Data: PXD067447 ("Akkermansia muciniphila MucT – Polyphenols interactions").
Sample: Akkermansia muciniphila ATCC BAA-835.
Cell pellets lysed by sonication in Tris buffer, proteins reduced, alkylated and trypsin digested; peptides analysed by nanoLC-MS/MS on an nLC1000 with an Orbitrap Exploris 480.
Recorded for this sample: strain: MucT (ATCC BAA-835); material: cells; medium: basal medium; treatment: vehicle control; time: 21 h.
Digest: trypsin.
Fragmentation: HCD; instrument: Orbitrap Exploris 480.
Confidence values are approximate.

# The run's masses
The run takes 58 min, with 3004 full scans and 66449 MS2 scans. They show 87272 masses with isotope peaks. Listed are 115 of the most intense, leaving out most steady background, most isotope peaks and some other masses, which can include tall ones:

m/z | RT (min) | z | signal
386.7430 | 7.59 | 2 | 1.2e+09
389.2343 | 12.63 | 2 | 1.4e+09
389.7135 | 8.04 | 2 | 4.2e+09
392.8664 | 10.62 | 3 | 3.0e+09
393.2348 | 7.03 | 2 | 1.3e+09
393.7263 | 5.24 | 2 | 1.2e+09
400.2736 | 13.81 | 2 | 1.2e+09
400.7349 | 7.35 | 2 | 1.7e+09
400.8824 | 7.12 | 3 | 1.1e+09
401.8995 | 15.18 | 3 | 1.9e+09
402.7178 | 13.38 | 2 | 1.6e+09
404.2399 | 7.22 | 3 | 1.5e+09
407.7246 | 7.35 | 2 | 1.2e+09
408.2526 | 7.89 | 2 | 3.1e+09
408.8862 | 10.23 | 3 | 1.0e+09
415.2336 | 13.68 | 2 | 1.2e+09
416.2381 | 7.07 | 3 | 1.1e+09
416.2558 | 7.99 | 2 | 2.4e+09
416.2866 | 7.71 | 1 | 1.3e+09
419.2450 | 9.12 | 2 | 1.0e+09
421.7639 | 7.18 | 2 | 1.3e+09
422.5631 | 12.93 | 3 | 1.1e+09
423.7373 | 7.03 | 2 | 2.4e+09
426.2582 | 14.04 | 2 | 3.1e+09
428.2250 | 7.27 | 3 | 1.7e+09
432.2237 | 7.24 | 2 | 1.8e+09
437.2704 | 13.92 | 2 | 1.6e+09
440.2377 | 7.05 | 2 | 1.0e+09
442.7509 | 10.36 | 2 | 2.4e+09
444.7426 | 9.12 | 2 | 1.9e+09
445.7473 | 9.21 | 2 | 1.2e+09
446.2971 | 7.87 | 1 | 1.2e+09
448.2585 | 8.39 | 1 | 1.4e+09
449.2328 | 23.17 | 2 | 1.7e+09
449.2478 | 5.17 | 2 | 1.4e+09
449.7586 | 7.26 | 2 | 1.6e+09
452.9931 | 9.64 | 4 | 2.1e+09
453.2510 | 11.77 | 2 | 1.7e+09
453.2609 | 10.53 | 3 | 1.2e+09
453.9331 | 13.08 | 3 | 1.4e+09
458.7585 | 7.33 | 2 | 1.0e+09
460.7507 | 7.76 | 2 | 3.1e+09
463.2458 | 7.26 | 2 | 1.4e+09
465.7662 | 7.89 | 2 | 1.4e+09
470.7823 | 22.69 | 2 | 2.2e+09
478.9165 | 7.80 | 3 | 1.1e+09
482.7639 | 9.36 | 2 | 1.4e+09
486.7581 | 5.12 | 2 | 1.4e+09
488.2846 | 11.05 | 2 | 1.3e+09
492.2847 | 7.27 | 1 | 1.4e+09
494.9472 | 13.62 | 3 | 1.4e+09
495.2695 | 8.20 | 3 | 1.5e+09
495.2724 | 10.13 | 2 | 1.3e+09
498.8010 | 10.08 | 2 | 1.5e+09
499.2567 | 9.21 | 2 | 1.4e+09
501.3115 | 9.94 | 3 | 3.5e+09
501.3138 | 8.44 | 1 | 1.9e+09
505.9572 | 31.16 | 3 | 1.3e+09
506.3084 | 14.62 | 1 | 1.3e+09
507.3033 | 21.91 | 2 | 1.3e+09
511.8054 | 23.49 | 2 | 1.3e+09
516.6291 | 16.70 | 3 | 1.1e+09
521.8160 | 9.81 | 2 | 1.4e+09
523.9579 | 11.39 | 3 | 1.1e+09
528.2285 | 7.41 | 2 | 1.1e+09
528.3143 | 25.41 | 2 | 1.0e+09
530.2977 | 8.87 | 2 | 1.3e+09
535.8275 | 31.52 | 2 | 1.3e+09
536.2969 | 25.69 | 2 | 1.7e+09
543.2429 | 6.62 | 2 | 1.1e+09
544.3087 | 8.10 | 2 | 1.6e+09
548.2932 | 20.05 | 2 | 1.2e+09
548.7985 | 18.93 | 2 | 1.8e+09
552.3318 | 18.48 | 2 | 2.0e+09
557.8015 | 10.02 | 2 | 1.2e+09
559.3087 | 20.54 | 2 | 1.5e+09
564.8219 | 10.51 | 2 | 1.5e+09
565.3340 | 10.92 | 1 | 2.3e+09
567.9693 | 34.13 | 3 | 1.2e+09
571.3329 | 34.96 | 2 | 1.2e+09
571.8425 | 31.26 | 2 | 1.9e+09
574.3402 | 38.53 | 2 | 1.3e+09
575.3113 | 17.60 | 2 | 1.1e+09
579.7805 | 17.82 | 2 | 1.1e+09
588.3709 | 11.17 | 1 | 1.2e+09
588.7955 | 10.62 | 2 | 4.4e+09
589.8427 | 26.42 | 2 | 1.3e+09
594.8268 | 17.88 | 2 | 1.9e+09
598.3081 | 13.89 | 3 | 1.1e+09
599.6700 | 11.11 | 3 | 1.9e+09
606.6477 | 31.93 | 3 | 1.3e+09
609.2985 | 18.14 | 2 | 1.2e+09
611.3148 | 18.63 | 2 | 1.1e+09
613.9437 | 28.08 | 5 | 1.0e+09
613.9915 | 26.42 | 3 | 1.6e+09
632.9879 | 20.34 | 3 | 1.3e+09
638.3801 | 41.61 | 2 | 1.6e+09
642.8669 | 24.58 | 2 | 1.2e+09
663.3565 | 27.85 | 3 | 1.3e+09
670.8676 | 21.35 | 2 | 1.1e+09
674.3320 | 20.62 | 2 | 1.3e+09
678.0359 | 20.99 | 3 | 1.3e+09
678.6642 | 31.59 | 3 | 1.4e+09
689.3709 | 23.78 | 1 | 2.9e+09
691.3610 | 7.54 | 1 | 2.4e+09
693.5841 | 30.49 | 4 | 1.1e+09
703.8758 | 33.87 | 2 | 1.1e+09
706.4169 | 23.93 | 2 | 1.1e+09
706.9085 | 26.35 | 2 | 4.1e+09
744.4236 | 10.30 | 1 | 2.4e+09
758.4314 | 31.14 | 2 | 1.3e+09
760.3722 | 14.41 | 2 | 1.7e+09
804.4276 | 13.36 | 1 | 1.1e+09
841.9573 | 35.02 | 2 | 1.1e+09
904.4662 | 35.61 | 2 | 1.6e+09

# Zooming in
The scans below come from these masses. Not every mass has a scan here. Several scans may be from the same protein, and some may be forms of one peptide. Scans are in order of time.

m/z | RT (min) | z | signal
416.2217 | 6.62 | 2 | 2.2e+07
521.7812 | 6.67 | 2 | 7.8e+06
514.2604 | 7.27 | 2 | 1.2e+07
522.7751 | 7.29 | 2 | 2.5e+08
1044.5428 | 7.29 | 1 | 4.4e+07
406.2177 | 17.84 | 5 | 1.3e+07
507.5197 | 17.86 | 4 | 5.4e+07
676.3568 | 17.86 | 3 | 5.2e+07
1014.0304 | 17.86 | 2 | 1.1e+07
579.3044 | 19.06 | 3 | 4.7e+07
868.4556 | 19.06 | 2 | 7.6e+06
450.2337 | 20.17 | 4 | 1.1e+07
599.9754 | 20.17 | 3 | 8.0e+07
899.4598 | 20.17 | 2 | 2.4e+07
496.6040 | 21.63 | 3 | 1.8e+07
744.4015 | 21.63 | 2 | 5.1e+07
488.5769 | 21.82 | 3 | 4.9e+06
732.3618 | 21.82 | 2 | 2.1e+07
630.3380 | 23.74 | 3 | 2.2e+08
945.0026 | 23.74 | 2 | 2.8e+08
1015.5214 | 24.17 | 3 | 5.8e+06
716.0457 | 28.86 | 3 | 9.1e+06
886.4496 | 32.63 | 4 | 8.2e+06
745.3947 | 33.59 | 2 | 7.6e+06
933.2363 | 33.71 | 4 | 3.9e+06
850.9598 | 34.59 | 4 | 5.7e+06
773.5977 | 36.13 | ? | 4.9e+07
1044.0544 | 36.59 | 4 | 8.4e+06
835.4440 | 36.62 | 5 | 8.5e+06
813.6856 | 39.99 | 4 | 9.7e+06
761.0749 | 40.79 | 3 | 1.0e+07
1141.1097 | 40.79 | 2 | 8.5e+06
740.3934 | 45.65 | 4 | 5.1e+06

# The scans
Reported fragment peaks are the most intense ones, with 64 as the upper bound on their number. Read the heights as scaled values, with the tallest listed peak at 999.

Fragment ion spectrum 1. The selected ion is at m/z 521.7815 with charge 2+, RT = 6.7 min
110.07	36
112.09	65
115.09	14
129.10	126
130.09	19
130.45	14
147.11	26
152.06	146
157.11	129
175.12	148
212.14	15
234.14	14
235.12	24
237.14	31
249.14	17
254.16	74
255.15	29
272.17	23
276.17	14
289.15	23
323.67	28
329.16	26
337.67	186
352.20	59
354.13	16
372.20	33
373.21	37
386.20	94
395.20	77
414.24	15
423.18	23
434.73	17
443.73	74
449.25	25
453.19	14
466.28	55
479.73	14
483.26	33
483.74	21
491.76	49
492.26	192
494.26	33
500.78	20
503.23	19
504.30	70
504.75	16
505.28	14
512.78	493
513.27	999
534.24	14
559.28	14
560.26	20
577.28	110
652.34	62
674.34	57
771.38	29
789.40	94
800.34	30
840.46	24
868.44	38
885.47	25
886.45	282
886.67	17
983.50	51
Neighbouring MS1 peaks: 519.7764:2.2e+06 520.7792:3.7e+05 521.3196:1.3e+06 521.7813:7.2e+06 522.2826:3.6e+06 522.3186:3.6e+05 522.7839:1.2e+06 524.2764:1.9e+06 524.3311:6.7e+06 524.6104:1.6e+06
Identified fragments: immonium H (110.07) | immonium R-NH3 (112.09) | y1-H2O (157.11) | y1 (175.12) | internal PH (235.12) | b2-NH3 (237.14) | b2 (254.16) | y2-NH3 (255.15) | y2 (272.17) | b5 2+ (289.15) | b6-NH3 2+ (329.16) | b6 2+ (337.67) | y3-NH3 (352.20) | b3-H2O (373.21) | b7 2+ (386.20) | y7 2+ (395.20) | b8 2+ (434.73) | y8 2+ (443.73) | y4-NH3 (449.25) | y4 (466.28) | b4-NH3 (503.23) | precursor-H2O 2+ (512.78) | precursor-NH3 2+ (513.27) | b5-H2O (559.28) | b5-NH3 (560.26) | b5 (577.28) | y6 (652.34) | b6 (674.34) | b7 (771.38) | y7 (789.40) | b8 (868.44) | y8 (886.45)
Candidate: RPHEGPPPR
P(correct): 99%
From: Uncharacterized protein (Amuc_1456, B2UL05)

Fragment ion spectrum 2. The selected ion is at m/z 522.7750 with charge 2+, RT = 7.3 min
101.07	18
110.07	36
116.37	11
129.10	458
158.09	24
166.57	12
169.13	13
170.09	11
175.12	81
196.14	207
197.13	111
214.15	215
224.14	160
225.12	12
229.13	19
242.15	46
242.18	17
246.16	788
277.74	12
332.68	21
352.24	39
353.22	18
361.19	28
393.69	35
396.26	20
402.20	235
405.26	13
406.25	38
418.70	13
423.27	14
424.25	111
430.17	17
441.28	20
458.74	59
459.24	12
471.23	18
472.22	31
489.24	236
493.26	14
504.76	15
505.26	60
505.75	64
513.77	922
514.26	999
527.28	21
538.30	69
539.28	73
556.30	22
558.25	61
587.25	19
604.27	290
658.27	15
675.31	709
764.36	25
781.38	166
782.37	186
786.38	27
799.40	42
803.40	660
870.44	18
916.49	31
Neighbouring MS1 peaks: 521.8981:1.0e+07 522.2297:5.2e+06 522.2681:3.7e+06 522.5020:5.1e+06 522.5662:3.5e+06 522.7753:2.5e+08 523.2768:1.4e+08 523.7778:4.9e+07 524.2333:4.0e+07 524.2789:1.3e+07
Identified fragments: a1 (101.07) | y1-NH3 (158.09) | y1 (175.12) | a2 (214.15) | b2-H2O (224.14) | b2-NH3 (225.12) | y2-NH3 (229.13) | b2 (242.15) | internal LK (242.18) | y2 (246.16) | b3-H2O (352.24) | b3-NH3 (353.22) | y3 (361.19) | y7-NH3 2+ (393.69) | y7 2+ (402.20) | b4-H2O (423.27) | b4-NH3 (424.25) | b4 (441.28) | y8 2+ (458.74) | y4-H2O (471.23) | y4-NH3 (472.22) | y4 (489.24) | precursor-H2O 2+ (513.77) | precursor-NH3 2+ (514.26) | b5-H2O (538.30) | b5-NH3 (539.28) | b5 (556.30) | y5-NH3 (587.25) | y5 (604.27) | y6-NH3 (658.27) | y6 (675.31) | b7-H2O (781.38) | b7-NH3 (782.37) | y7-NH3 (786.38) | b7 (799.40) | y7 (803.40) | b8 (870.44) | y8 (916.49)
Candidate: QLKADQDAR
P(correct): 99%
From: Uncharacterized protein (Amuc_1229, B2URG9)

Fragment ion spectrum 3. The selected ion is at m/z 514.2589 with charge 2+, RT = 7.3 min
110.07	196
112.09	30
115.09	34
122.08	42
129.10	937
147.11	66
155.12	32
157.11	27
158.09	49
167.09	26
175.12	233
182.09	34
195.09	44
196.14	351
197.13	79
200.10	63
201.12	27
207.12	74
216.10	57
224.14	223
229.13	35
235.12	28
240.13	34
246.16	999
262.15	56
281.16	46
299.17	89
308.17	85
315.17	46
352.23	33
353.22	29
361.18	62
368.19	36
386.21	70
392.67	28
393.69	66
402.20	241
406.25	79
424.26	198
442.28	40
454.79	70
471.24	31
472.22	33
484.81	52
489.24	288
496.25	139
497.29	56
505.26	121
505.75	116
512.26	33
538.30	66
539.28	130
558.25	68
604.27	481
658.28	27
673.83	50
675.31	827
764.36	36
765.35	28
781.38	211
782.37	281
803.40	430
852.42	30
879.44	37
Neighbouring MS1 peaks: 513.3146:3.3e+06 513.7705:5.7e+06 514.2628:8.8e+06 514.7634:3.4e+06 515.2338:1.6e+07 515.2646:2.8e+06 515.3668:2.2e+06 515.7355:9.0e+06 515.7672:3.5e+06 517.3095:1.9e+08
Against scan 2, the neutral mass is about 17.03 Da lighter. Recurring here: scan 2's y1, y2, y3, y4, y5, y6, y7 and y7 2+. Moved by the same mass: that scan's b4 to 424.26, b5 to 539.28, b7 to 782.37.
Identified fragments: immonium R-NH3 (112.09) | y1-H2O (157.11) | y1-NH3 (158.09) | y1 (175.12) | a2 (197.13) | y2-NH3 (229.13) | y2 (246.16) | internal KAD (315.17) | b3 (353.22) | y3 (361.18) | y7-NH3 2+ (393.69) | y7 2+ (402.20) | b4-H2O (406.25) | b4 (424.26) | y4-NH3 (472.22) | y4 (489.24) | precursor-H2O 2+ (505.26) | precursor-NH3 2+ (505.75) | b5 (539.28) | y5 (604.27) | y6-NH3 (658.28) | y6 (675.31) | b7-H2O (764.36) | b7-NH3 (765.35) | b7 (782.37) | y7 (803.40)
Candidate: [Gln->pyro-Glu]-QLKADQDAR
P(correct): 90%
From: Uncharacterized protein (Amuc_1229, B2URG9)

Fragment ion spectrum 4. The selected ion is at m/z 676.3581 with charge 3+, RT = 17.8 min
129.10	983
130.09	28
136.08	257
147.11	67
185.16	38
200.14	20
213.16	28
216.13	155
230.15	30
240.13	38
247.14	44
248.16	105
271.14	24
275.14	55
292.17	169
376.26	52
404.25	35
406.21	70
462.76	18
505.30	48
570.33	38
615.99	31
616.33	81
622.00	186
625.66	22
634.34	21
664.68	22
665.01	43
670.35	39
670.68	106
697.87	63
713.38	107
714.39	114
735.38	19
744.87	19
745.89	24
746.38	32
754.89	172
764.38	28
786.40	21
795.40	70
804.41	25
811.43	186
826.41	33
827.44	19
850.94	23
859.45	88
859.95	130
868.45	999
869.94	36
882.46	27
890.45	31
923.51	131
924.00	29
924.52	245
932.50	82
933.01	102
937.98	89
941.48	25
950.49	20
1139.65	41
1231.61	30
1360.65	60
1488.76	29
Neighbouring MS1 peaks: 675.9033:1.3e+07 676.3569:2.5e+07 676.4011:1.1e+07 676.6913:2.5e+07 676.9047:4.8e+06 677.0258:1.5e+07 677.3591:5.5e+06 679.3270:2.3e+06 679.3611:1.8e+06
Identified fragments: y1-H2O (129.10) | y1-NH3 (130.09) | immonium Y (136.08) | y1 (147.11) | y2-H2O (230.15) | y2 (248.16) | b2-NH3 (275.14) | b2 (292.17) | y3 (376.26) | b3 (406.21) | y4 (505.30) | y5-H2O (616.33) | y16 3+ (622.00) | y5 (634.34) | precursor-H2O 3+ (670.35) | precursor-NH3 3+ (670.68) | y12 2+ (697.87) | y6 (735.38) | y13-H2O 2+ (745.89) | y13-NH3 2+ (746.38) | y13 2+ (754.89) | y14 2+ (811.43) | b14 2+ (826.41) | y15-H2O 2+ (859.45) | y15-NH3 2+ (859.95) | y15 2+ (868.45) | y7 (882.46) | b15 2+ (890.45) | y16 2+ (932.50) | y16 2+ M+1 (933.01)
Candidate: YKNLNGLRGEFTEEKTK
P(correct): 99%
From: Uncharacterized protein (Amuc_1229, B2URG9)

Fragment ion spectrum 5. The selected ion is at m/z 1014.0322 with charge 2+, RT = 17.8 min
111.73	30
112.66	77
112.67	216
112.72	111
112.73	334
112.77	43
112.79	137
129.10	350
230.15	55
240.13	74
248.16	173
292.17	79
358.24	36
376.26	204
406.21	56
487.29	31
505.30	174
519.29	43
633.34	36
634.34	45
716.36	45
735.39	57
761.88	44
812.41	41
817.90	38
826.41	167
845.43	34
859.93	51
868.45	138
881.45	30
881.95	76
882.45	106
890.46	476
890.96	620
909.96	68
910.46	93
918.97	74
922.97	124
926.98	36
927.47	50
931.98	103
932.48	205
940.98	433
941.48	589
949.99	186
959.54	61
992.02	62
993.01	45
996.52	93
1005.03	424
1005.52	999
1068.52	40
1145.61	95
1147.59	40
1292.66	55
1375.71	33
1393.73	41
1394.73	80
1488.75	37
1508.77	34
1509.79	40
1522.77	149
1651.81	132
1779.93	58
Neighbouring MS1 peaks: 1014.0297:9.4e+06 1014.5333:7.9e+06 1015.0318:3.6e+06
Same neutral mass as scan 4, at another charge and at about the same time. Recurring here: that scan's b15 2+, y2, y3, y4, y5, y6, y7 and y15 2+.
Identified fragments: y1-H2O (129.10) | y2-H2O (230.15) | y2 (248.16) | b2 (292.17) | y3-H2O (358.24) | y3 (376.26) | b3 (406.21) | y4-H2O (487.29) | y4 (505.30) | b4 (519.29) | b5 (633.34) | y5 (634.34) | y6 (735.39) | b13 2+ (761.88) | b14-NH3 2+ (817.90) | b14 2+ (826.41) | y15-NH3 2+ (859.93) | y15 2+ (868.45) | b15-H2O 2+ (881.45) | b15-NH3 2+ (881.95) | y7 (882.45) | b15 2+ (890.46) | b15 2+ M+1 (890.96) | b16-H2O 2+ (931.98) | b16-NH3 2+ (932.48) | b16 2+ (940.98) | b16 2+ M+1 (941.48) | b8 (959.54) | precursor-H2O 2+ (1005.03) | precursor-NH3 2+ (1005.52) | y9 (1068.52) | b10 (1145.61) | b11 (1292.66) | b12-H2O (1375.71) | b12 (1393.73) | y12 (1394.73) | y13 (1508.77) | y13 M+1 (1509.79) | b13 (1522.77) | b14 (1651.81) | b15 (1779.93)
Candidate: YKNLNGLRGEFTEEKTK
P(correct): 75%
Competing matches: KYNLNGLRGEFTEEKTK (25%)
These differ by one swap of neighbours.
From: Uncharacterized protein (Amuc_1229, B2URG9), if the peptide is right

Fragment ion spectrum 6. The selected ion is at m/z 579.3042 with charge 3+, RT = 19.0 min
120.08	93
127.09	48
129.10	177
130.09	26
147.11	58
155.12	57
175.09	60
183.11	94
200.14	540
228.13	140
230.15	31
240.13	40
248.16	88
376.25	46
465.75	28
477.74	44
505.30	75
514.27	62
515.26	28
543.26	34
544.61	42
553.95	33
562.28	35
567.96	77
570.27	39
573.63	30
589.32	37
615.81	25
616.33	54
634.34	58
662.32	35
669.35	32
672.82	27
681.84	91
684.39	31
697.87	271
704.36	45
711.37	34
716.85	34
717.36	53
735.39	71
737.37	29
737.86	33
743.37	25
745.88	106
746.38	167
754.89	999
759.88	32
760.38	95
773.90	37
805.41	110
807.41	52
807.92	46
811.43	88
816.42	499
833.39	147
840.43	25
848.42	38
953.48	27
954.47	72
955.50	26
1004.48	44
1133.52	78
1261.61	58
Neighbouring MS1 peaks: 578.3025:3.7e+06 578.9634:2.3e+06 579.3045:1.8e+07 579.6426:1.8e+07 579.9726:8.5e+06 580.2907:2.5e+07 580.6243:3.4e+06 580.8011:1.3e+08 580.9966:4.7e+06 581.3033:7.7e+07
Relative to scan 4, the neutral mass is about 291.16 Da lighter. The peaks in common include that scan's y2, y3, y4, y5, y6, y12 2+, y13 2+ and y14 2+.
Identified fragments: immonium F (120.08) | y1-H2O (129.10) | y1-NH3 (130.09) | y1 (147.11) | a2 (200.14) | b2 (228.13) | y2-H2O (230.15) | y2 (248.16) | y3 (376.25) | y4 (505.30) | precursor-NH3 3+ (573.63) | y5-H2O (616.33) | y5 (634.34) | y11 2+ (669.35) | y12 2+ (697.87) | y6 (735.39) | y13-H2O 2+ (745.88) | y13-NH3 2+ (746.38) | y13 2+ (754.89) | y14 2+ (811.43)
Candidate: NLNGLRGEFTEEKTK
P(correct): 99%
From: Uncharacterized protein (Amuc_1229, B2URG9)

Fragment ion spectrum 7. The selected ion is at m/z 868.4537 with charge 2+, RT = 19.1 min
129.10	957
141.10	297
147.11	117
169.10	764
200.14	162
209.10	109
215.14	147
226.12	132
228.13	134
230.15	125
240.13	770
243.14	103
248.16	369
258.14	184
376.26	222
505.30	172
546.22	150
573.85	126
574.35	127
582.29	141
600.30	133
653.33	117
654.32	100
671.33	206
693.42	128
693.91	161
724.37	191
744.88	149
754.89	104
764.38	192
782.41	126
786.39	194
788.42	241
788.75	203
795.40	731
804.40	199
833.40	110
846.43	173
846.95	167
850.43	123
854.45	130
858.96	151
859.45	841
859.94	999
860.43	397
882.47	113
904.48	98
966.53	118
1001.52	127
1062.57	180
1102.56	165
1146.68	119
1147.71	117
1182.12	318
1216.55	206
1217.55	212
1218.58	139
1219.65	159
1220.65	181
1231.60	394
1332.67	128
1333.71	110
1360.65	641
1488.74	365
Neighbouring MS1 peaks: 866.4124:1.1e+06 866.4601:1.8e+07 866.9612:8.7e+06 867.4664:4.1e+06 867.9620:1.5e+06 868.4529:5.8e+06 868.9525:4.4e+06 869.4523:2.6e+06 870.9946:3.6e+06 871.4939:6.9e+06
Same neutral mass as scan 6, in a different charge state and at about the same time. Recurring here: scan 6's b2, y1, y2, y3, y4 and y13 2+.
Identified fragments: y1-H2O (129.10) | y1 (147.11) | a2 (200.14) | b2 (228.13) | y2-H2O (230.15) | internal EK-H2O (240.13) | y2 (248.16) | internal EK (258.14) | y3 (376.26) | y4 (505.30) | b13 2+ (744.88) | y13 2+ (754.89) | b14-H2O 2+ (786.39) | b14 2+ (795.40) | b8 (854.45) | precursor-H2O 2+ (859.45) | precursor-NH3 2+ (859.94) | b9 (1001.52) | b10 (1102.56) | b11 (1231.60) | b12 (1360.65) | b13 (1488.74)
Candidate: NLNGLRGEFTEEKTK
P(correct): 99%
From: Uncharacterized protein (Amuc_1229, B2URG9)

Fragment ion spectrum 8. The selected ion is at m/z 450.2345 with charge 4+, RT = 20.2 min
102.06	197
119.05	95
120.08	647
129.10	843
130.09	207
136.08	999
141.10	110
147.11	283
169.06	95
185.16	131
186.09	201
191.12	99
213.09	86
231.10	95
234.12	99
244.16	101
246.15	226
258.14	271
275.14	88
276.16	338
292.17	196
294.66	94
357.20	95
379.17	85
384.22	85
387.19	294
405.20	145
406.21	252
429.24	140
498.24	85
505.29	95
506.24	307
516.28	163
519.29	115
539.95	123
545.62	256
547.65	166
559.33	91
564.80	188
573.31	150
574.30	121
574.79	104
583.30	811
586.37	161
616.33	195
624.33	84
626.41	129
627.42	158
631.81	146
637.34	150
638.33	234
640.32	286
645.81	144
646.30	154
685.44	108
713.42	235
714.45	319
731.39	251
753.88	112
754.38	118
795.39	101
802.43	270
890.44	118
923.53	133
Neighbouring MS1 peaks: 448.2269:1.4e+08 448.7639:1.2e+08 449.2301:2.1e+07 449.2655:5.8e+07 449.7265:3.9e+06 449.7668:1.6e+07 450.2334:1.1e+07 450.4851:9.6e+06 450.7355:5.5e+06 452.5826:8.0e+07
Against scan 4, this peptide measures about 229.14 Da lighter. Shared peaks include that scan's b2, b3 and y1. Moved by the same mass, divided by the ion's charge: scan 4's y4 to 276.16 (y2 here), y5 to 405.20 (y3 here), y6 to 506.24 (y4 here), y12 2+ to 583.30 (y10 2+ here), y13 2+ to 640.32 (y11 2+ here).
Identified fragments: immonium E (102.06) | immonium F (120.08) | y1-H2O (129.10) | y1-NH3 (130.09) | immonium Y (136.08) | y1 (147.11) | internal TE-H2O (213.09) | internal TE (231.10) | y2-H2O (258.14) | b2-NH3 (275.14) | y2 (276.16) | b2 (292.17) | y3-H2O (387.19) | y3 (405.20) | b3 (406.21) | y8 2+ (498.24) | y4 (506.24) | b4 (519.29) | y14 3+ (545.62) | b10-NH3 2+ (564.80) | b10 2+ (573.31) | y10-H2O 2+ (574.30) | y10 2+ (583.30) | y11-NH3 2+ (631.81) | b11-NH3 2+ (638.33) | y11 2+ (640.32) | y13 2+ (753.88) | y13 2+ M+1 (754.38)
Candidate: YKNLNGLRGEFTEEK
P(correct): 99%
From: Uncharacterized protein (Amuc_1229, B2URG9)

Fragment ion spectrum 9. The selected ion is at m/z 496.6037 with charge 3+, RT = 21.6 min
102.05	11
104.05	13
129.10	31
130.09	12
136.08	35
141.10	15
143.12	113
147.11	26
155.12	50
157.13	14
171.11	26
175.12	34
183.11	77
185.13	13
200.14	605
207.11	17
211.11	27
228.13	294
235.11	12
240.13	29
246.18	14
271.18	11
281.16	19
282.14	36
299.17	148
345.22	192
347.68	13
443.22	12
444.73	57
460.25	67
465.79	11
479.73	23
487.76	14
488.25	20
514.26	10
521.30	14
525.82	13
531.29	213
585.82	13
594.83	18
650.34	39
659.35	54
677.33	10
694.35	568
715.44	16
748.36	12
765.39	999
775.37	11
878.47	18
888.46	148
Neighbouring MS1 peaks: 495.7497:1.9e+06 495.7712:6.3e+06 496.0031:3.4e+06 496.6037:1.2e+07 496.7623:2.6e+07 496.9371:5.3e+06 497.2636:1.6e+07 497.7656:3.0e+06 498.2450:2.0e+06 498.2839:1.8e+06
Identified fragments: immonium E (102.05) | y1-H2O (129.10) | y1-NH3 (130.09) | a2 (143.12) | y1 (147.11) | b2 (171.11) | y2 (246.18) | b3-H2O (282.14) | y8 2+ (465.79) | y9-H2O 2+ (521.30) | y10-H2O 2+ (585.82) | y10 2+ (594.83) | y11-H2O 2+ (650.34) | y11 2+ (659.35) | y6 (715.44)
Candidate: GLEEESKQLEVVK
P(correct): 90%
From: Uncharacterized protein (Amuc_1229, B2URG9)
Likely interfering peptide: NLAYADGLR [z=2] - y1 (175.12) | b2 (228.13) | b3 (299.17) | y3 (345.22) | y4 (460.25) | y5 (531.29) | y6 (694.35) | y7 (765.39) | y8 (878.47)

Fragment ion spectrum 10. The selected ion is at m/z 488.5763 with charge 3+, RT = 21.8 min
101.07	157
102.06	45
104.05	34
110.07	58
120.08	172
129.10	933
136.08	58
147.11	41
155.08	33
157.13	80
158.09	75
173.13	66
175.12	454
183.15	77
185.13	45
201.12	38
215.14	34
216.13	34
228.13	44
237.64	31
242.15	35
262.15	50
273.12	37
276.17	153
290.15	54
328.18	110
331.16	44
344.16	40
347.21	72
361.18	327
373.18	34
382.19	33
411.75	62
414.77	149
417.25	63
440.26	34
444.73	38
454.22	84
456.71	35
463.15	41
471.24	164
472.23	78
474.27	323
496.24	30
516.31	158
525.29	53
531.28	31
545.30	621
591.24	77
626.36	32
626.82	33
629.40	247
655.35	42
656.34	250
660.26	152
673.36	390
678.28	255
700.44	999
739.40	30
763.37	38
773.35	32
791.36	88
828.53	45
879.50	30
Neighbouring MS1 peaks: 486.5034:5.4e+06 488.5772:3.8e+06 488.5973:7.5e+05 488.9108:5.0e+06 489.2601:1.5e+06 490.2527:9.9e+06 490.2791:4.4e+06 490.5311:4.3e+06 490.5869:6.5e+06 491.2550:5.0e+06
Identified fragments: immonium Q (101.07) | immonium E (102.06) | immonium M (104.05) | internal AI-CO (157.13) | y1-NH3 (158.09) | internal SI-CO (173.13) | y1 (175.12) | internal AI (185.13) | internal SI (201.12) | b2 (216.13) | y4 2+ (237.64) | internal IQ (242.15) | y2-NH3 (273.12) | y2 (290.15) | y6-H2O 2+ (328.18) | b3 (331.16) | y3-NH3 (344.16) | y3 (361.18) | internal DMES (463.15) | y4 (474.27) | y5 (545.30) | b5 (591.24) | y6-H2O (655.35) | y6-NH3 (656.34) | b6-H2O (660.26) | y6 (673.36) | b6 (678.28) | a7 (763.37) | b7-H2O (773.35) | b7 (791.36)
Candidate: SKDMESIQAIADR
P(correct): 98%
From: Uncharacterized protein (Amuc_1229, B2URG9)
Likely interfering peptide: FKALVLER [z=2] - b2 (276.17) | b3 (347.21) | y3 (417.25) | y4 (516.31) | y5 (629.40) | y6 (700.44) | y7 (828.53)

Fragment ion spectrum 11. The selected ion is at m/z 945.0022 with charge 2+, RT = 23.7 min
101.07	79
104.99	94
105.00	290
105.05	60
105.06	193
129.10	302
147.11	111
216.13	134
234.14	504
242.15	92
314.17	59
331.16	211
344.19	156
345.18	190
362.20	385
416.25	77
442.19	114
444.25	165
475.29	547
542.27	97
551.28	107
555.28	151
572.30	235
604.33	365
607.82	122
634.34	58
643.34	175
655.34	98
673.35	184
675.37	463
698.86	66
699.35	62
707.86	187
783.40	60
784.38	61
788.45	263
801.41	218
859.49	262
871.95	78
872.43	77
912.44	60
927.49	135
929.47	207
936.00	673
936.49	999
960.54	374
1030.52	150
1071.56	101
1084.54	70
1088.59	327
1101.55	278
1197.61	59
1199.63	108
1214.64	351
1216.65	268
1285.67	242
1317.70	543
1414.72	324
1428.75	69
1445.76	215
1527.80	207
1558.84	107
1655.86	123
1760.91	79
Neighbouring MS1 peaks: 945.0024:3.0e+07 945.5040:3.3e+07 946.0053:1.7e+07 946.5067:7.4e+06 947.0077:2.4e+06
Identified fragments: immonium Q (101.07) | y1-H2O (129.10) | y1 (147.11) | b2 (216.13) | y2 (234.14) | internal LQ (242.15) | internal LAE (314.17) | b3 (331.16) | y3-H2O (344.19) | y3-NH3 (345.18) | y3 (362.20) | a4 (416.25) | b4 (444.25) | y4 (475.29) | b10-H2O 2+ (542.27) | b10 2+ (551.28) | b5-NH3 (555.28) | b5 (572.30) | y5 (604.33) | b11 2+ (607.82) | b12-H2O 2+ (634.34) | b12 2+ (643.34) | b6-H2O (655.34) | b6 (673.35) | y6 (675.37) | b13-H2O 2+ (698.86) | b13-NH3 2+ (699.35) | b13 2+ (707.86) | b7-H2O (783.40) | b7-NH3 (784.38) | y7 (788.45) | b7 (801.41) | y8 (859.49) | b16 2+ (871.95) | b8-NH3 (912.44) | b8 (929.47) | precursor-H2O 2+ (936.00) | precursor-NH3 2+ (936.49) | y9 (960.54) | b9 (1030.52) | y10-NH3 (1071.56) | y10 (1088.59) | b10 (1101.55) | b11-NH3 (1197.61) | y11-NH3 (1199.63) | b11 (1214.64) | y11 (1216.65) | b12 (1285.67) | y12 (1317.70) | b13 (1414.72) | y13 (1445.76) | b14 (1527.80) | y14 (1558.84) | b15 (1655.86) | y16 (1760.91)
Candidate: KSDLQTQQTALAELQSK
P(correct): 99%
From: Uncharacterized protein (Amuc_1229, B2URG9)

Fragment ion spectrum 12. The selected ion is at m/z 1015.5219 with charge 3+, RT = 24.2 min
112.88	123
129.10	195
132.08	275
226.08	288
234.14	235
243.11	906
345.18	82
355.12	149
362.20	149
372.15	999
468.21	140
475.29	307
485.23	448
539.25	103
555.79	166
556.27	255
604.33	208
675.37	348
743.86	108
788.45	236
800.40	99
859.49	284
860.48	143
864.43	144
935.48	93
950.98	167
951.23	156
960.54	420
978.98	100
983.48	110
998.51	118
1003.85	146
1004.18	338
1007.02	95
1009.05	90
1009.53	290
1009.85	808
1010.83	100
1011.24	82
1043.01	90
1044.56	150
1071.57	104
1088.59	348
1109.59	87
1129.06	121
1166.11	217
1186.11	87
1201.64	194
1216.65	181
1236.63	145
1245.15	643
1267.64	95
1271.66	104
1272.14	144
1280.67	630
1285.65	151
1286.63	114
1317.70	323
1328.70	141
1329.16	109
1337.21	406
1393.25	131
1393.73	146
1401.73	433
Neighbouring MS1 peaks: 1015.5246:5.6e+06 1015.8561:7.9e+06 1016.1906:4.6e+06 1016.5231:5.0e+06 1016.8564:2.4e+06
Against scan 11, the neutral mass is about 1155.55 Da heavier. Recurring here: scan 11's y5, y6, y7, y8, y9, y10, y11 and y12. Moved by the same mass, divided by the ion's charge: that scan's b10 2+ to 1129.06 (b21 2+ here), b13 2+ to 1285.65 (b24 2+ here).
Identified fragments: y1-H2O (129.10) | b2-NH3 (226.08) | y2 (234.14) | b2 (243.11) | y3-NH3 (345.18) | b3-NH3 (355.12) | y3 (362.20) | b3 (372.15) | b4-NH3 (468.21) | y4 (475.29) | b4 (485.23) | b5-NH3 (539.25) | b5 (556.27) | y5 (604.33) | y6 (675.37) | b14 2+ (743.86) | y7 (788.45) | b15 2+ (800.40) | y8 (859.49) | b16 2+ (864.43) | y9 (960.54) | b18 2+ (978.98) | y18 2+ (1009.05) | precursor-H2O 3+ (1009.53) | precursor-NH3 3+ (1009.85) | b19 2+ (1043.01) | y19 2+ (1044.56) | y10-NH3 (1071.57) | y10 (1088.59) | b21 2+ (1129.06) | y21 2+ (1166.11) | y22 2+ (1201.64) | y11 (1216.65) | y23-NH3 2+ (1236.63) | y23 2+ (1245.15) | b12-NH3 (1267.64) | y24-H2O 2+ (1271.66) | y24-NH3 2+ (1272.14) | y24 2+ (1280.67) | b24 2+ (1285.65) | y12 (1317.70) | y25-NH3 2+ (1328.70) | y25 2+ (1337.21) | y26 2+ (1401.73)
Candidate: NQELASANEAKKSDLQTQQTALAELQSK
P(correct): 99%
From: Uncharacterized protein (Amuc_1229, B2URG9)

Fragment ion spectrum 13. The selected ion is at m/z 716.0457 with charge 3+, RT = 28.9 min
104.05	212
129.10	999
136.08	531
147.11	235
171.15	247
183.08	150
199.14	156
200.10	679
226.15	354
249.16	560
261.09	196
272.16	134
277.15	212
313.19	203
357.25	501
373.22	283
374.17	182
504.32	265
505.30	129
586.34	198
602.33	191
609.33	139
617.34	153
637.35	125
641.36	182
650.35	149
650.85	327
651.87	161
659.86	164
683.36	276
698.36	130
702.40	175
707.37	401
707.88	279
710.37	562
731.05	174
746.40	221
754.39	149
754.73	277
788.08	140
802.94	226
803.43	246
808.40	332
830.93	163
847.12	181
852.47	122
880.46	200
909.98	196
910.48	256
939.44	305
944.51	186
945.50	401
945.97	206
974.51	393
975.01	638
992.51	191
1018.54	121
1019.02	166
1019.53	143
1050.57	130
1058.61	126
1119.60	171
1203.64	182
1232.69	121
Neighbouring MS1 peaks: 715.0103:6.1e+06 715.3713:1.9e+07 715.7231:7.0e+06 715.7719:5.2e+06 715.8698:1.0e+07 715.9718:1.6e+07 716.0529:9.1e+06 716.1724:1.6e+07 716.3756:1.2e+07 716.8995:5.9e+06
Identified fragments: immonium M (104.05) | a2 (171.15) | b2 (199.14) | y5 (637.35) | precursor-NH3 3+ (710.37) | y13 2+ (746.40) | y14 2+ (802.94) | y15 2+ (852.47) | y16 2+ (909.98) | y16 2+ M+1 (910.48) | y17 2+ (974.51) | y17 2+ M+1 (975.01)
Candidate: VVEDVLKERPGSQ[Deamidated]AALFMR
P(correct): 60%
From: Tetratricopeptide TPR_2 repeat protein (Amuc_2168, B2UPU7), if the peptide is right

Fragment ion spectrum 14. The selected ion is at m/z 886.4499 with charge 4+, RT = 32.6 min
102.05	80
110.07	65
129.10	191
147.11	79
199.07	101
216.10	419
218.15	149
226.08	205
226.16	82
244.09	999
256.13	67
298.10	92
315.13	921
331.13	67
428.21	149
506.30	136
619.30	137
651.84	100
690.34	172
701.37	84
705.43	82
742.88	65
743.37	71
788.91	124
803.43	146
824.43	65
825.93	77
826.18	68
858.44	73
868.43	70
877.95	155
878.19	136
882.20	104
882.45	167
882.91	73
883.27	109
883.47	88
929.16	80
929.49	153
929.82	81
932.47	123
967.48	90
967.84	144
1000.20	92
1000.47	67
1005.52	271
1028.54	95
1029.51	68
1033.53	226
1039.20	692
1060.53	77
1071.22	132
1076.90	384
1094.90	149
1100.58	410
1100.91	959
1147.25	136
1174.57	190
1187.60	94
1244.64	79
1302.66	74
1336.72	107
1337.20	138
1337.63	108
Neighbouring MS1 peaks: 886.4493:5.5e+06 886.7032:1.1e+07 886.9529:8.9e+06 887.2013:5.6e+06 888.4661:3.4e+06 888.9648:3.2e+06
Identified fragments: immonium E (102.05) | y1-H2O (129.10) | y1 (147.11) | a2 (216.10) | y2 (218.15) | b2-H2O (226.08) | b2 (244.09) | b3-NH3 (298.10) | b3 (315.13) | internal TND (331.13) | b4 (428.21) | y6 (619.30) | y12 2+ (651.84) | y7 (690.34) | y13 2+ (701.37) | y8 (803.43) | y16-H2O 2+ (877.95) | precursor-NH3 4+ (882.20) | precursor-NH3 4+ M+1 (882.45) | y25 3+ (929.16) | y25 3+ M+1 (929.49) | y9 (932.47) | y27 3+ (1005.52) | y28 3+ (1039.20) | y10 (1060.53) | y29 3+ (1076.90) | y30 3+ (1100.58) | y30 3+ M+1 (1100.91) | y11 (1174.57) | y21 2+ (1187.60) | y12 (1302.66)
Candidate: NEALTNDINALTKEKDELEVKNQELASANEAK
P(correct): 99%
From: Uncharacterized protein (Amuc_1229, B2URG9)

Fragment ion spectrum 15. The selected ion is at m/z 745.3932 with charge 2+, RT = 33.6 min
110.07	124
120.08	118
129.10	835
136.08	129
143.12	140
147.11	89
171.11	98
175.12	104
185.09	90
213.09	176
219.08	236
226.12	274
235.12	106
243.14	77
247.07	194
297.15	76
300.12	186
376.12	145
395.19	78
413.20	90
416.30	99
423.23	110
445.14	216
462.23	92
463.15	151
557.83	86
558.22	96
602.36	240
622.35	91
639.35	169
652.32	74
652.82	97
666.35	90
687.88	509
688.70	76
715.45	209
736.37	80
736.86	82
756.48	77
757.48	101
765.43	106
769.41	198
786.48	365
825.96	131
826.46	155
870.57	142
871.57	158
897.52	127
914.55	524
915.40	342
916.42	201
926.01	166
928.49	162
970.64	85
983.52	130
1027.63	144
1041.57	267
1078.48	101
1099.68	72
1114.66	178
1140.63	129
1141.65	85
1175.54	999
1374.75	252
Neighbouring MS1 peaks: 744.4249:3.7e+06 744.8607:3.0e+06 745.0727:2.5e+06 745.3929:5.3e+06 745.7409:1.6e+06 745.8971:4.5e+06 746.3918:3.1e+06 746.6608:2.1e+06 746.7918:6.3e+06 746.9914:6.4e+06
Identified fragments: y1-H2O (129.10) | y1 (147.11) | a2 (219.08) | b2 (247.07) | b3 (376.12) | y3 (416.30) | b4-H2O (445.14) | b4 (463.15) | y10 2+ (557.83) | b5-H2O (558.22) | y5 (602.36) | y11 2+ (622.35) | y12 2+ (687.88) | y6 (715.45) | precursor-H2O 2+ (736.37) | precursor-NH3 2+ (736.86) | y7 (786.48) | y8-NH3 (897.52) | y8 (914.55) | y9 (1027.63) | y10 (1114.66) | y12 (1374.75)
Candidate: DMESIQAIADRIK
P(correct): 90%
From: Uncharacterized protein (Amuc_1229, B2URG9)
Likely interfering peptide: VAPDSILYPHVLYVKDTFR [z=3] - b2 (171.11) | y1 (175.12) | y3 (423.23) | y5 (666.35) | y6 (765.43) | y7 (928.49) | y8 (1041.57)

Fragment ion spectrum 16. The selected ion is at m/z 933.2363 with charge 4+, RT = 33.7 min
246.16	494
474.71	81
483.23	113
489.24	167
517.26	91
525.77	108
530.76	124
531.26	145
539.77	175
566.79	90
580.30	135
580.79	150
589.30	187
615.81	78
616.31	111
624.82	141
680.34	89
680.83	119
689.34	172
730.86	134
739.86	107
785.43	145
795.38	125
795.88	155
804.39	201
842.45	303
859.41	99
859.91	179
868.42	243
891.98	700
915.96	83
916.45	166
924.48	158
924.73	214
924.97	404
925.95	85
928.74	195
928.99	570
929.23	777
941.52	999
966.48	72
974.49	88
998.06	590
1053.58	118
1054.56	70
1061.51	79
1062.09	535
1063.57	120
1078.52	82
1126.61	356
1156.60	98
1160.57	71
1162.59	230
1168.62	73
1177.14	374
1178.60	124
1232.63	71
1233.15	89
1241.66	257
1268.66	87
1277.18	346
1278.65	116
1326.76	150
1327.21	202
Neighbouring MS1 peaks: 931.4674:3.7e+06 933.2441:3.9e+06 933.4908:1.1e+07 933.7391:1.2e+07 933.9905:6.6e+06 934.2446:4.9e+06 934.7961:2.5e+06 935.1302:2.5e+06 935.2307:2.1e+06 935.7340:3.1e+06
Identified fragments: y2 (246.16) | b9-NH3 2+ (474.71) | b9 2+ (483.23) | y4 (489.24) | b10-H2O 2+ (530.76) | b10-NH3 2+ (531.26) | b10 2+ (539.77) | b11-H2O 2+ (580.30) | b11-NH3 2+ (580.79) | b11 2+ (589.30) | b12-H2O 2+ (615.81) | b12-NH3 2+ (616.31) | b12 2+ (624.82) | b13-H2O 2+ (680.34) | b13-NH3 2+ (680.83) | b13 2+ (689.34) | b14-H2O 2+ (730.86) | b14 2+ (739.86) | y14 2+ (785.43) | b15-H2O 2+ (795.38) | b15-NH3 2+ (795.88) | b15 2+ (804.39) | y15 2+ (842.45) | b16-H2O 2+ (859.41) | b16-NH3 2+ (859.91) | b16 2+ (868.42) | y16 2+ (891.98) | b17-H2O 2+ (915.96) | b17-NH3 2+ (916.45) | b17 2+ (924.97) | precursor-H2O 4+ (928.74) | precursor-NH3 4+ (928.99) | precursor-NH3 4+ M+1 (929.23) | y17 2+ (941.52) | b18 2+ (974.49) | y18 2+ (998.06) | y19-NH3 2+ (1053.58) | b10-NH3 (1061.51) | y19 2+ (1062.09) | b10 (1078.52) | y20 2+ (1126.61) | b11-NH3 (1160.57) | y21-NH3 2+ (1168.62) | y21 2+ (1177.14) | y22-NH3 2+ (1233.15) | y22 2+ (1241.66) | y23-NH3 2+ (1268.66) | y23 2+ (1277.18)
Candidate: QAEQGKHDAIVAETEQLVVNNAALRQLKADQDAR
P(correct): 90%
From: Uncharacterized protein (Amuc_1229, B2URG9)

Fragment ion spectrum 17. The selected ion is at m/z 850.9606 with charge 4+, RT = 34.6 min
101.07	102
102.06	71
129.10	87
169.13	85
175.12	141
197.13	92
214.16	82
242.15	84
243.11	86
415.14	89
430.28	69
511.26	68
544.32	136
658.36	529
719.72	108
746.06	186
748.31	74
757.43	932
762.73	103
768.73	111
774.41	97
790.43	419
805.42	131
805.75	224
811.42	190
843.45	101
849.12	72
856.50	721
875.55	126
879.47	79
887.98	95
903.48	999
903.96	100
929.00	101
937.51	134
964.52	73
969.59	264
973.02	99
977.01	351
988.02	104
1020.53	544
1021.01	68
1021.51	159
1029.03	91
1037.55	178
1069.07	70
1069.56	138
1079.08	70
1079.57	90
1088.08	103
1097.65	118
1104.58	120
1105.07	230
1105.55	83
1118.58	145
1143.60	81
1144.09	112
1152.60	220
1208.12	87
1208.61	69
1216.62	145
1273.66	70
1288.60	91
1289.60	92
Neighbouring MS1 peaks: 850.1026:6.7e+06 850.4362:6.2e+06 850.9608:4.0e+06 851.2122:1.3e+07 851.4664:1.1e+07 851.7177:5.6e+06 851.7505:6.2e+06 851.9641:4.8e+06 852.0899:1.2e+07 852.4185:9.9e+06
Identified fragments: a1 (101.07) | immonium E (102.06) | y1 (175.12) | a2 (214.16) | b2 (242.15) | y4 (430.28) | y5 (544.32) | y6 (658.36) | y7 (757.43) | b21 3+ (768.73) | y15-NH3 2+ (805.42) | b22 3+ (811.42) | b23 3+ (849.12) | y8 (856.50) | b16-NH3 2+ (879.47) | b16 2+ (887.98) | b17-NH3 2+ (929.00) | b17 2+ (937.51) | b18-NH3 2+ (964.52) | y9 (969.59) | b18 2+ (973.02) | b19-NH3 2+ (1029.03) | b19 2+ (1037.55) | b20-H2O 2+ (1079.08) | b20-NH3 2+ (1079.57) | b20 2+ (1088.08) | y10 (1097.65) | b21-H2O 2+ (1143.60) | b21-NH3 2+ (1144.09) | b21 2+ (1152.60) | b22-NH3 2+ (1208.12) | b22 2+ (1216.62)
Candidate: QLEVVKQAEQGKHDAIVAETEQLVVNNAALR
P(correct): 90%
From: Uncharacterized protein (Amuc_1229, B2URG9)

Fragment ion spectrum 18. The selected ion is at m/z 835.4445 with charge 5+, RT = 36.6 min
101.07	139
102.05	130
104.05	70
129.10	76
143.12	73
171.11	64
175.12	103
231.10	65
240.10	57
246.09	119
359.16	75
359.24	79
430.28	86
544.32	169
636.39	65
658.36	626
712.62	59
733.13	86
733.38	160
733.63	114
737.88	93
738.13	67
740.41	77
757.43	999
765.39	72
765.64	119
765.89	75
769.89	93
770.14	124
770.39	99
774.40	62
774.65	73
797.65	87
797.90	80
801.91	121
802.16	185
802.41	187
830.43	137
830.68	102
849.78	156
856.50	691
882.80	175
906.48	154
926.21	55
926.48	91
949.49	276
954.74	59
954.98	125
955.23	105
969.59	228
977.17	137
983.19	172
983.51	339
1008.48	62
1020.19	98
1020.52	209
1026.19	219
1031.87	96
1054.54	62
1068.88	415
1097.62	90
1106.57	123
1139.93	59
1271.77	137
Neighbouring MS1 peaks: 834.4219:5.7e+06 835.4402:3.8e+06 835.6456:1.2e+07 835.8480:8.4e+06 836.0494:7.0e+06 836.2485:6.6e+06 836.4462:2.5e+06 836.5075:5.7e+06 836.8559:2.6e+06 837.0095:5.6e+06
Against scan 17, the neutral mass is about 772.37 Da heavier. Shared peaks include that scan's y1, y4, y5, y6, y7, y8, y9 and y10. Shifted by that mass, divided by the ion's charge: scan 17's b21 3+ to 1026.19 (b28 3+ here), b22 3+ to 1068.88 (b29 3+ here), b23 3+ to 1106.57 (b30 3+ here).
Identified fragments: immonium Q (101.07) | immonium E (102.05) | a2 (143.12) | b2 (171.11) | y1 (175.12) | internal ET (231.10) | internal TEQ (359.16) | y3 (359.24) | y4 (430.28) | y5 (544.32) | y6 (658.36) | y7-NH3 (740.41) | y7 (757.43) | b23 3+ (849.78) | y8 (856.50) | b24 3+ (882.80) | b25 3+ (906.48) | b26 3+ (949.49) | b17-NH3 2+ (954.98) | y9 (969.59) | b27 3+ (983.19) | b18-NH3 2+ (983.51) | b28 3+ (1026.19) | b29 3+ (1068.88) | y10 (1097.62) | b30 3+ (1106.57)
Candidate: GLEEESKQLEVVKQAEQGKHDAIVAETEQLVVNNAALR
P(correct): 90%
From: Uncharacterized protein (Amuc_1229, B2URG9)

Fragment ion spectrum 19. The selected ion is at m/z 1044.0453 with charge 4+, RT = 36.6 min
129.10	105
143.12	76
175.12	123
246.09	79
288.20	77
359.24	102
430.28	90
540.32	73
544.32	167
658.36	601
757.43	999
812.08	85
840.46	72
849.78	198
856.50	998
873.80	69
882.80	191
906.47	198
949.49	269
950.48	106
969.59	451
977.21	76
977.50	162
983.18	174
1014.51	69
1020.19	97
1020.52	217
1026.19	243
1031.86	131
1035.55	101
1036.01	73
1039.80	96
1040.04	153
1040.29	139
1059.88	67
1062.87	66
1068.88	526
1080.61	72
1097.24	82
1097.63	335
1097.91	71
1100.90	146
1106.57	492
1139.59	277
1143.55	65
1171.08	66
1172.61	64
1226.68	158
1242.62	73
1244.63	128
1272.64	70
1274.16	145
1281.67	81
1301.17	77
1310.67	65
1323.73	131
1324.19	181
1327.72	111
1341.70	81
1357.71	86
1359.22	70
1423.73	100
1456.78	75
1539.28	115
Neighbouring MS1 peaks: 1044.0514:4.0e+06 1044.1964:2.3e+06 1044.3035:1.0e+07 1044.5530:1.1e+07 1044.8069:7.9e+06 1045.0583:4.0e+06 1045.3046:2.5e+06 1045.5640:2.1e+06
Same neutral mass as scan 18, at another charge and at about the same time. Shared peaks include scan 18's y3, y4, y5, y6, y7, y8, y9 and y10.
Identified fragments: a2 (143.12) | y1 (175.12) | y2 (288.20) | y3 (359.24) | y4 (430.28) | y5 (544.32) | y6 (658.36) | y7 (757.43) | b22 3+ (812.08) | b23 3+ (849.78) | y8 (856.50) | b24 3+ (882.80) | b25 3+ (906.47) | b26 3+ (949.49) | y9 (969.59) | b27 3+ (983.18) | b9 (1014.51) | b28 3+ (1026.19) | precursor-NH3 4+ (1039.80) | precursor-NH3 4+ M+1 (1040.04) | precursor-NH3 4+ M+2 (1040.29) | b29 3+ (1068.88) | y10-NH3 (1080.61) | y10 (1097.63) | b30 3+ (1106.57) | b31 3+ (1139.59) | b10 (1143.55) | b32 3+ (1172.61) | y11 (1226.68) | b11 (1242.62) | b23 2+ (1274.16) | y12 (1327.72) | b12 (1341.70) | b25 2+ (1359.22) | b26 2+ (1423.73) | y13 (1456.78)
Candidate: GLEEESKQLEVVKQAEQGKHDAIVAETEQLVVNNAALR
P(correct): 90%
From: Uncharacterized protein (Amuc_1229, B2URG9)

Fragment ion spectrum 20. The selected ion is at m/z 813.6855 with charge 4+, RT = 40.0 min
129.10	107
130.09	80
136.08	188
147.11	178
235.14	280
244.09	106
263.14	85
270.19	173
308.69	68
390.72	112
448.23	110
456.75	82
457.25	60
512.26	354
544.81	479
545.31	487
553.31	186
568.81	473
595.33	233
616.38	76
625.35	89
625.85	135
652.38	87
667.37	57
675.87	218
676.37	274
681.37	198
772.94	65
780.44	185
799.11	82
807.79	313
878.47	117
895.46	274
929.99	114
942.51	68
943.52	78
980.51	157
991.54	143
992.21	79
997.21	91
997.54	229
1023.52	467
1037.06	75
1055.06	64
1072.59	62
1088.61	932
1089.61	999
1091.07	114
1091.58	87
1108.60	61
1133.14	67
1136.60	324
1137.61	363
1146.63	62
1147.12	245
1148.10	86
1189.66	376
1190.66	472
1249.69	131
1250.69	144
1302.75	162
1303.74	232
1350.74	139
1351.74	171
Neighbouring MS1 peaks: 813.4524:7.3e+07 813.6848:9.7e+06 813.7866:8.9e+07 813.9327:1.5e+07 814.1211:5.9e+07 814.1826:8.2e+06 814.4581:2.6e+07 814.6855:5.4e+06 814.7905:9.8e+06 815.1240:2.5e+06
Identified fragments: y1-H2O (129.10) | y1-NH3 (130.09) | immonium Y (136.08) | y1 (147.11) | a2 (235.14) | b2 (263.14) | y16 2+ (929.99) | y17 2+ (980.51) | y26 3+ (997.21) | y26 3+ M+1 (997.54) | y18 2+ (1037.06) | y19 2+ (1072.59)
Candidate: YVDFLVKNEALTNDINALTKEKDELEVK
P(correct): 60%
From: Uncharacterized protein (Amuc_1229, B2URG9), if the peptide is right
Likely interfering peptide: RIPADQVDQLLTPIFDREAIK [z=3] - b2 (270.19) | b5 (553.31) | y5 (616.38) | b6 (681.37) | b7 (780.44) | b8 (895.46) | b9 (1023.52) | y9 (1088.61) | b10 (1136.60) | y10 (1189.66) | b11 (1249.69) | y11 (1302.75) | b12 (1350.74)

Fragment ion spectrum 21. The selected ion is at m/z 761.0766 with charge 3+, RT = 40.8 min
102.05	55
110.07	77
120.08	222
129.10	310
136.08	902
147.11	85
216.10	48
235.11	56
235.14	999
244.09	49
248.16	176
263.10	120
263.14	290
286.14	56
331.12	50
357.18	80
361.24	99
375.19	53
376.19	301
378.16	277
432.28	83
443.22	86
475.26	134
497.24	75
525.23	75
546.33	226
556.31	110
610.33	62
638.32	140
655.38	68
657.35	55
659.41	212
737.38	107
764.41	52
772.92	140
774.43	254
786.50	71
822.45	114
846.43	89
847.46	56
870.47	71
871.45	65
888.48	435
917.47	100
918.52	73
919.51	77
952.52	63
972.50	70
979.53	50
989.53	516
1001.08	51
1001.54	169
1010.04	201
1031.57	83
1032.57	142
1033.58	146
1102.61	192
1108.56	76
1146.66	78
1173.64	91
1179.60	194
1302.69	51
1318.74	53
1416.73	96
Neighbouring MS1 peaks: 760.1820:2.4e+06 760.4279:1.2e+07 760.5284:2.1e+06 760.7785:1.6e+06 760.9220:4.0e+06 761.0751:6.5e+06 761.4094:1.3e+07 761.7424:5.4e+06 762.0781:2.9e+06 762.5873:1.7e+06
Identified fragments: immonium E (102.05) | immonium F (120.08) | y1-H2O (129.10) | immonium Y (136.08) | y1 (147.11) | internal TN (216.10) | a2 (235.14) | internal NE (244.09) | y2 (248.16) | internal DF (263.10) | b2 (263.14) | internal TND (331.12) | y3 (361.24) | internal DFL (376.19) | b3 (378.16) | y4 (432.28) | internal KNEA (443.22) | internal VDFL (475.26) | a4 (497.24) | b4 (525.23) | y5 (546.33) | a5 (610.33) | b5 (638.32) | y6 (659.41) | b6 (737.38) | y14 2+ (772.92) | y7 (774.43) | y15 2+ (822.45) | y8-H2O (870.47) | y8-NH3 (871.45) | y8 (888.48) | y17 2+ (952.52) | y9-NH3 (972.50) | b8 (979.53) | y9 (989.53) | y18 2+ (1010.04) | y10 (1102.61) | b9 (1108.56) | y11 (1173.64) | b10 (1179.60) | y12 (1302.69) | y13 (1416.73)
Candidate: YVDFLVKNEALTNDINALTK
P(correct): 99%
From: Uncharacterized protein (Amuc_1229, B2URG9)

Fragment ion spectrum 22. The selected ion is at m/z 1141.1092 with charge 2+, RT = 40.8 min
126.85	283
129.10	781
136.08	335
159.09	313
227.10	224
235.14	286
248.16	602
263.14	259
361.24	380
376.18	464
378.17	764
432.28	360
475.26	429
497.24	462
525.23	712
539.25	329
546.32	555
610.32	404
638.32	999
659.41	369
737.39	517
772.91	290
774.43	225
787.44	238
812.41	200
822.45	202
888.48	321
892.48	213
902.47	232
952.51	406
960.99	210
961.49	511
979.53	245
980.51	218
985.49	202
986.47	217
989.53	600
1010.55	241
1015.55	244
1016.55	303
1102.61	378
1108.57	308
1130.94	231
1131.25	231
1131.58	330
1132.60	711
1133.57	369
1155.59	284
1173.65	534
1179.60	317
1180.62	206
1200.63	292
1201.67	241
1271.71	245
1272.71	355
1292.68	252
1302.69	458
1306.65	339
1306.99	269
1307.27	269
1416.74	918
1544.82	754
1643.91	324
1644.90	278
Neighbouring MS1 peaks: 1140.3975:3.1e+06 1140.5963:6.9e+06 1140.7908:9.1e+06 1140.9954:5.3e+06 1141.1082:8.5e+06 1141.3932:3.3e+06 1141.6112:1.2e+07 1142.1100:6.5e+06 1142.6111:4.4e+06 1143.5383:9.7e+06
The same neutral mass as scan 21, at another charge and at about the same time. Shared peaks include that scan's y8, y9, y10, y11, y12, y13, y14 2+ and y15 2+.
Identified fragments: y1-H2O (129.10) | immonium Y (136.08) | a2 (235.14) | y2 (248.16) | b2 (263.14) | y3 (361.24) | internal DFL (376.18) | b3 (378.17) | y4 (432.28) | internal VDFL (475.26) | a4 (497.24) | b4 (525.23) | y5 (546.32) | a5 (610.32) | b5 (638.32) | y6 (659.41) | b6 (737.39) | y14 2+ (772.91) | y7 (774.43) | y15 2+ (822.45) | y8 (888.48) | b17 2+ (960.99) | b8 (979.53) | y9 (989.53) | y10 (1102.61) | b9 (1108.57) | precursor-NH3 2+ (1132.60) | y11 (1173.65) | b10 (1179.60) | b11 (1292.68) | y12 (1302.69) | y13 (1416.74) | y14 (1544.82)
Candidate: YVDFLVKNEALTNDINALTK
P(correct): 99%
From: Uncharacterized protein (Amuc_1229, B2URG9)

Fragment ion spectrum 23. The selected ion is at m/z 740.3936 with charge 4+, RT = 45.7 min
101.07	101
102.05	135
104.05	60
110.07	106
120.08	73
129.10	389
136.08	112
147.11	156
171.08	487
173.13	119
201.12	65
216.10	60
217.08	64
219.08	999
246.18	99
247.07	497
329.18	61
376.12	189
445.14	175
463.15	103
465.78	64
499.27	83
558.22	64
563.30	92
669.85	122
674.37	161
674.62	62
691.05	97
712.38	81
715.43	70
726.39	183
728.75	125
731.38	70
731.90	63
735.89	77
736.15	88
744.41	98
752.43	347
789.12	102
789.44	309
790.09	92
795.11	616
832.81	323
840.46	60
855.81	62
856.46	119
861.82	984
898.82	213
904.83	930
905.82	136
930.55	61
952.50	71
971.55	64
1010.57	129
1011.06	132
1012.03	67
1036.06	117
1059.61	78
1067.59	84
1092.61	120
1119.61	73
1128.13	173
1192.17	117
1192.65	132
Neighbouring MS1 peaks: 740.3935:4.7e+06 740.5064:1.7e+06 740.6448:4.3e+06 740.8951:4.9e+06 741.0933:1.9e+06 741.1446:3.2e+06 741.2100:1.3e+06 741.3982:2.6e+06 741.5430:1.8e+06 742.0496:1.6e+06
Relative to scan 15, the neutral mass is about 1468.77 Da heavier. Shared peaks include scan 15's b2, b3, b4 and y1.
Identified fragments: immonium Q (101.07) | immonium E (102.05) | immonium M (104.05) | y1-H2O (129.10) | y1 (147.11) | y3 2+ (173.13) | internal SI (201.12) | internal ES (217.08) | a2 (219.08) | y2 (246.18) | b2 (247.07) | internal SIQ (329.18) | b3 (376.12) | b4-H2O (445.14) | b4 (463.15) | y8 2+ (465.78) | b5-H2O (558.22) | y18 3+ (691.05) | y6 (715.43) | y19 3+ (728.75) | precursor-H2O 4+ (735.89) | precursor-NH3 4+ (736.15) | y13 2+ (744.41) | y20 3+ (752.43) | y21 3+ (795.11) | y22 3+ (832.81) | y23 3+ (861.82) | y24 3+ (904.83) | y18 2+ (1036.06) | y9 (1059.61) | y19 2+ (1092.61) | y20-NH3 2+ (1119.61) | y20 2+ (1128.13) | y21 2+ (1192.17)
Candidate: DMESIQAIADRIKGLEEESKQLEVVK
P(correct): 99%
From: Uncharacterized protein (Amuc_1229, B2URG9)

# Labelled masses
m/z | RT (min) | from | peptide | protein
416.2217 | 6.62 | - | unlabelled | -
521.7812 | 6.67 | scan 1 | RPHEGPPPR | Uncharacterized protein (B2UL05)
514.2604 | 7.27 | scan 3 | [Gln->pyro-Glu]-QLKADQDAR | Uncharacterized protein (B2URG9)
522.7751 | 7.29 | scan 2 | QLKADQDAR | Uncharacterized protein (B2URG9)
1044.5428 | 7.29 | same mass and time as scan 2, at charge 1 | QLKADQDAR | Uncharacterized protein (B2URG9)
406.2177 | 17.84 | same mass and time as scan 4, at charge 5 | YKNLNGLRGEFTEEKTK | Uncharacterized protein (B2URG9)
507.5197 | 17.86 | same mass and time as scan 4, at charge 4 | YKNLNGLRGEFTEEKTK | Uncharacterized protein (B2URG9)
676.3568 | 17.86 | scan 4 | YKNLNGLRGEFTEEKTK | Uncharacterized protein (B2URG9)
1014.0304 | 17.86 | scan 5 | YKNLNGLRGEFTEEKTK (uncertain) | Uncharacterized protein (B2URG9), if the peptide is right
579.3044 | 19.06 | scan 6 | NLNGLRGEFTEEKTK | Uncharacterized protein (B2URG9)
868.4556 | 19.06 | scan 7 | NLNGLRGEFTEEKTK | Uncharacterized protein (B2URG9)
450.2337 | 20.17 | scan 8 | YKNLNGLRGEFTEEK | Uncharacterized protein (B2URG9)
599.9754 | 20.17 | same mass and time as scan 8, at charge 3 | YKNLNGLRGEFTEEK | Uncharacterized protein (B2URG9)
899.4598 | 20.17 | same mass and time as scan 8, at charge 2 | YKNLNGLRGEFTEEK | Uncharacterized protein (B2URG9)
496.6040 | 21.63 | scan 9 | GLEEESKQLEVVK | Uncharacterized protein (B2URG9)
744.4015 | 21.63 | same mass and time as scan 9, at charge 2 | GLEEESKQLEVVK | Uncharacterized protein (B2URG9)
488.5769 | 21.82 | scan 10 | SKDMESIQAIADR | Uncharacterized protein (B2URG9)
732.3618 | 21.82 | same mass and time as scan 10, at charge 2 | SKDMESIQAIADR | Uncharacterized protein (B2URG9)
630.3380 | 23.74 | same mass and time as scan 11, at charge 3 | KSDLQTQQTALAELQSK | Uncharacterized protein (B2URG9)
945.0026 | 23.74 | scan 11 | KSDLQTQQTALAELQSK | Uncharacterized protein (B2URG9)
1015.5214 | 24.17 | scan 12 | NQELASANEAKKSDLQTQQTALAELQSK | Uncharacterized protein (B2URG9)
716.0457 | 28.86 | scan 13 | VVEDVLKERPGSQ[Deamidated]AALFMR (uncertain) | Tetratricopeptide TPR_2 repeat protein (B2UPU7), if the peptide is right
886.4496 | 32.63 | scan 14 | NEALTNDINALTKEKDELEVKNQELASANEAK | Uncharacterized protein (B2URG9)
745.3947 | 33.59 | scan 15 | DMESIQAIADRIK | Uncharacterized protein (B2URG9)
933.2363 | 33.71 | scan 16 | QAEQGKHDAIVAETEQLVVNNAALRQLKADQDAR | Uncharacterized protein (B2URG9)
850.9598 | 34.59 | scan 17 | QLEVVKQAEQGKHDAIVAETEQLVVNNAALR | Uncharacterized protein (B2URG9)
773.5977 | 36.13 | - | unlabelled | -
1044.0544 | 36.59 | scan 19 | GLEEESKQLEVVKQAEQGKHDAIVAETEQLVVNNAALR | Uncharacterized protein (B2URG9)
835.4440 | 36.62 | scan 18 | GLEEESKQLEVVKQAEQGKHDAIVAETEQLVVNNAALR | Uncharacterized protein (B2URG9)
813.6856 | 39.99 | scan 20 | YVDFLVKNEALTNDINALTKEKDELEVK (uncertain) | Uncharacterized protein (B2URG9), if the peptide is right
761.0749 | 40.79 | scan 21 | YVDFLVKNEALTNDINALTK | Uncharacterized protein (B2URG9)
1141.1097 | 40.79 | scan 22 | YVDFLVKNEALTNDINALTK | Uncharacterized protein (B2URG9)
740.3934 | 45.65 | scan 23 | DMESIQAIADRIKGLEEESKQLEVVK | Uncharacterized protein (B2URG9)

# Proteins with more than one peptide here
- Scans 2, 3, 4, 6, 7, 8, 9, 10, 11, 12, 14, 15, 16, 17, 18, 19, 21, 22 and 23: 15 peptides of Uncharacterized protein (Amuc_1229, B2URG9). These scans cover residues 39-173 of its 258 residues. Scans 5 and 20 may belong here too.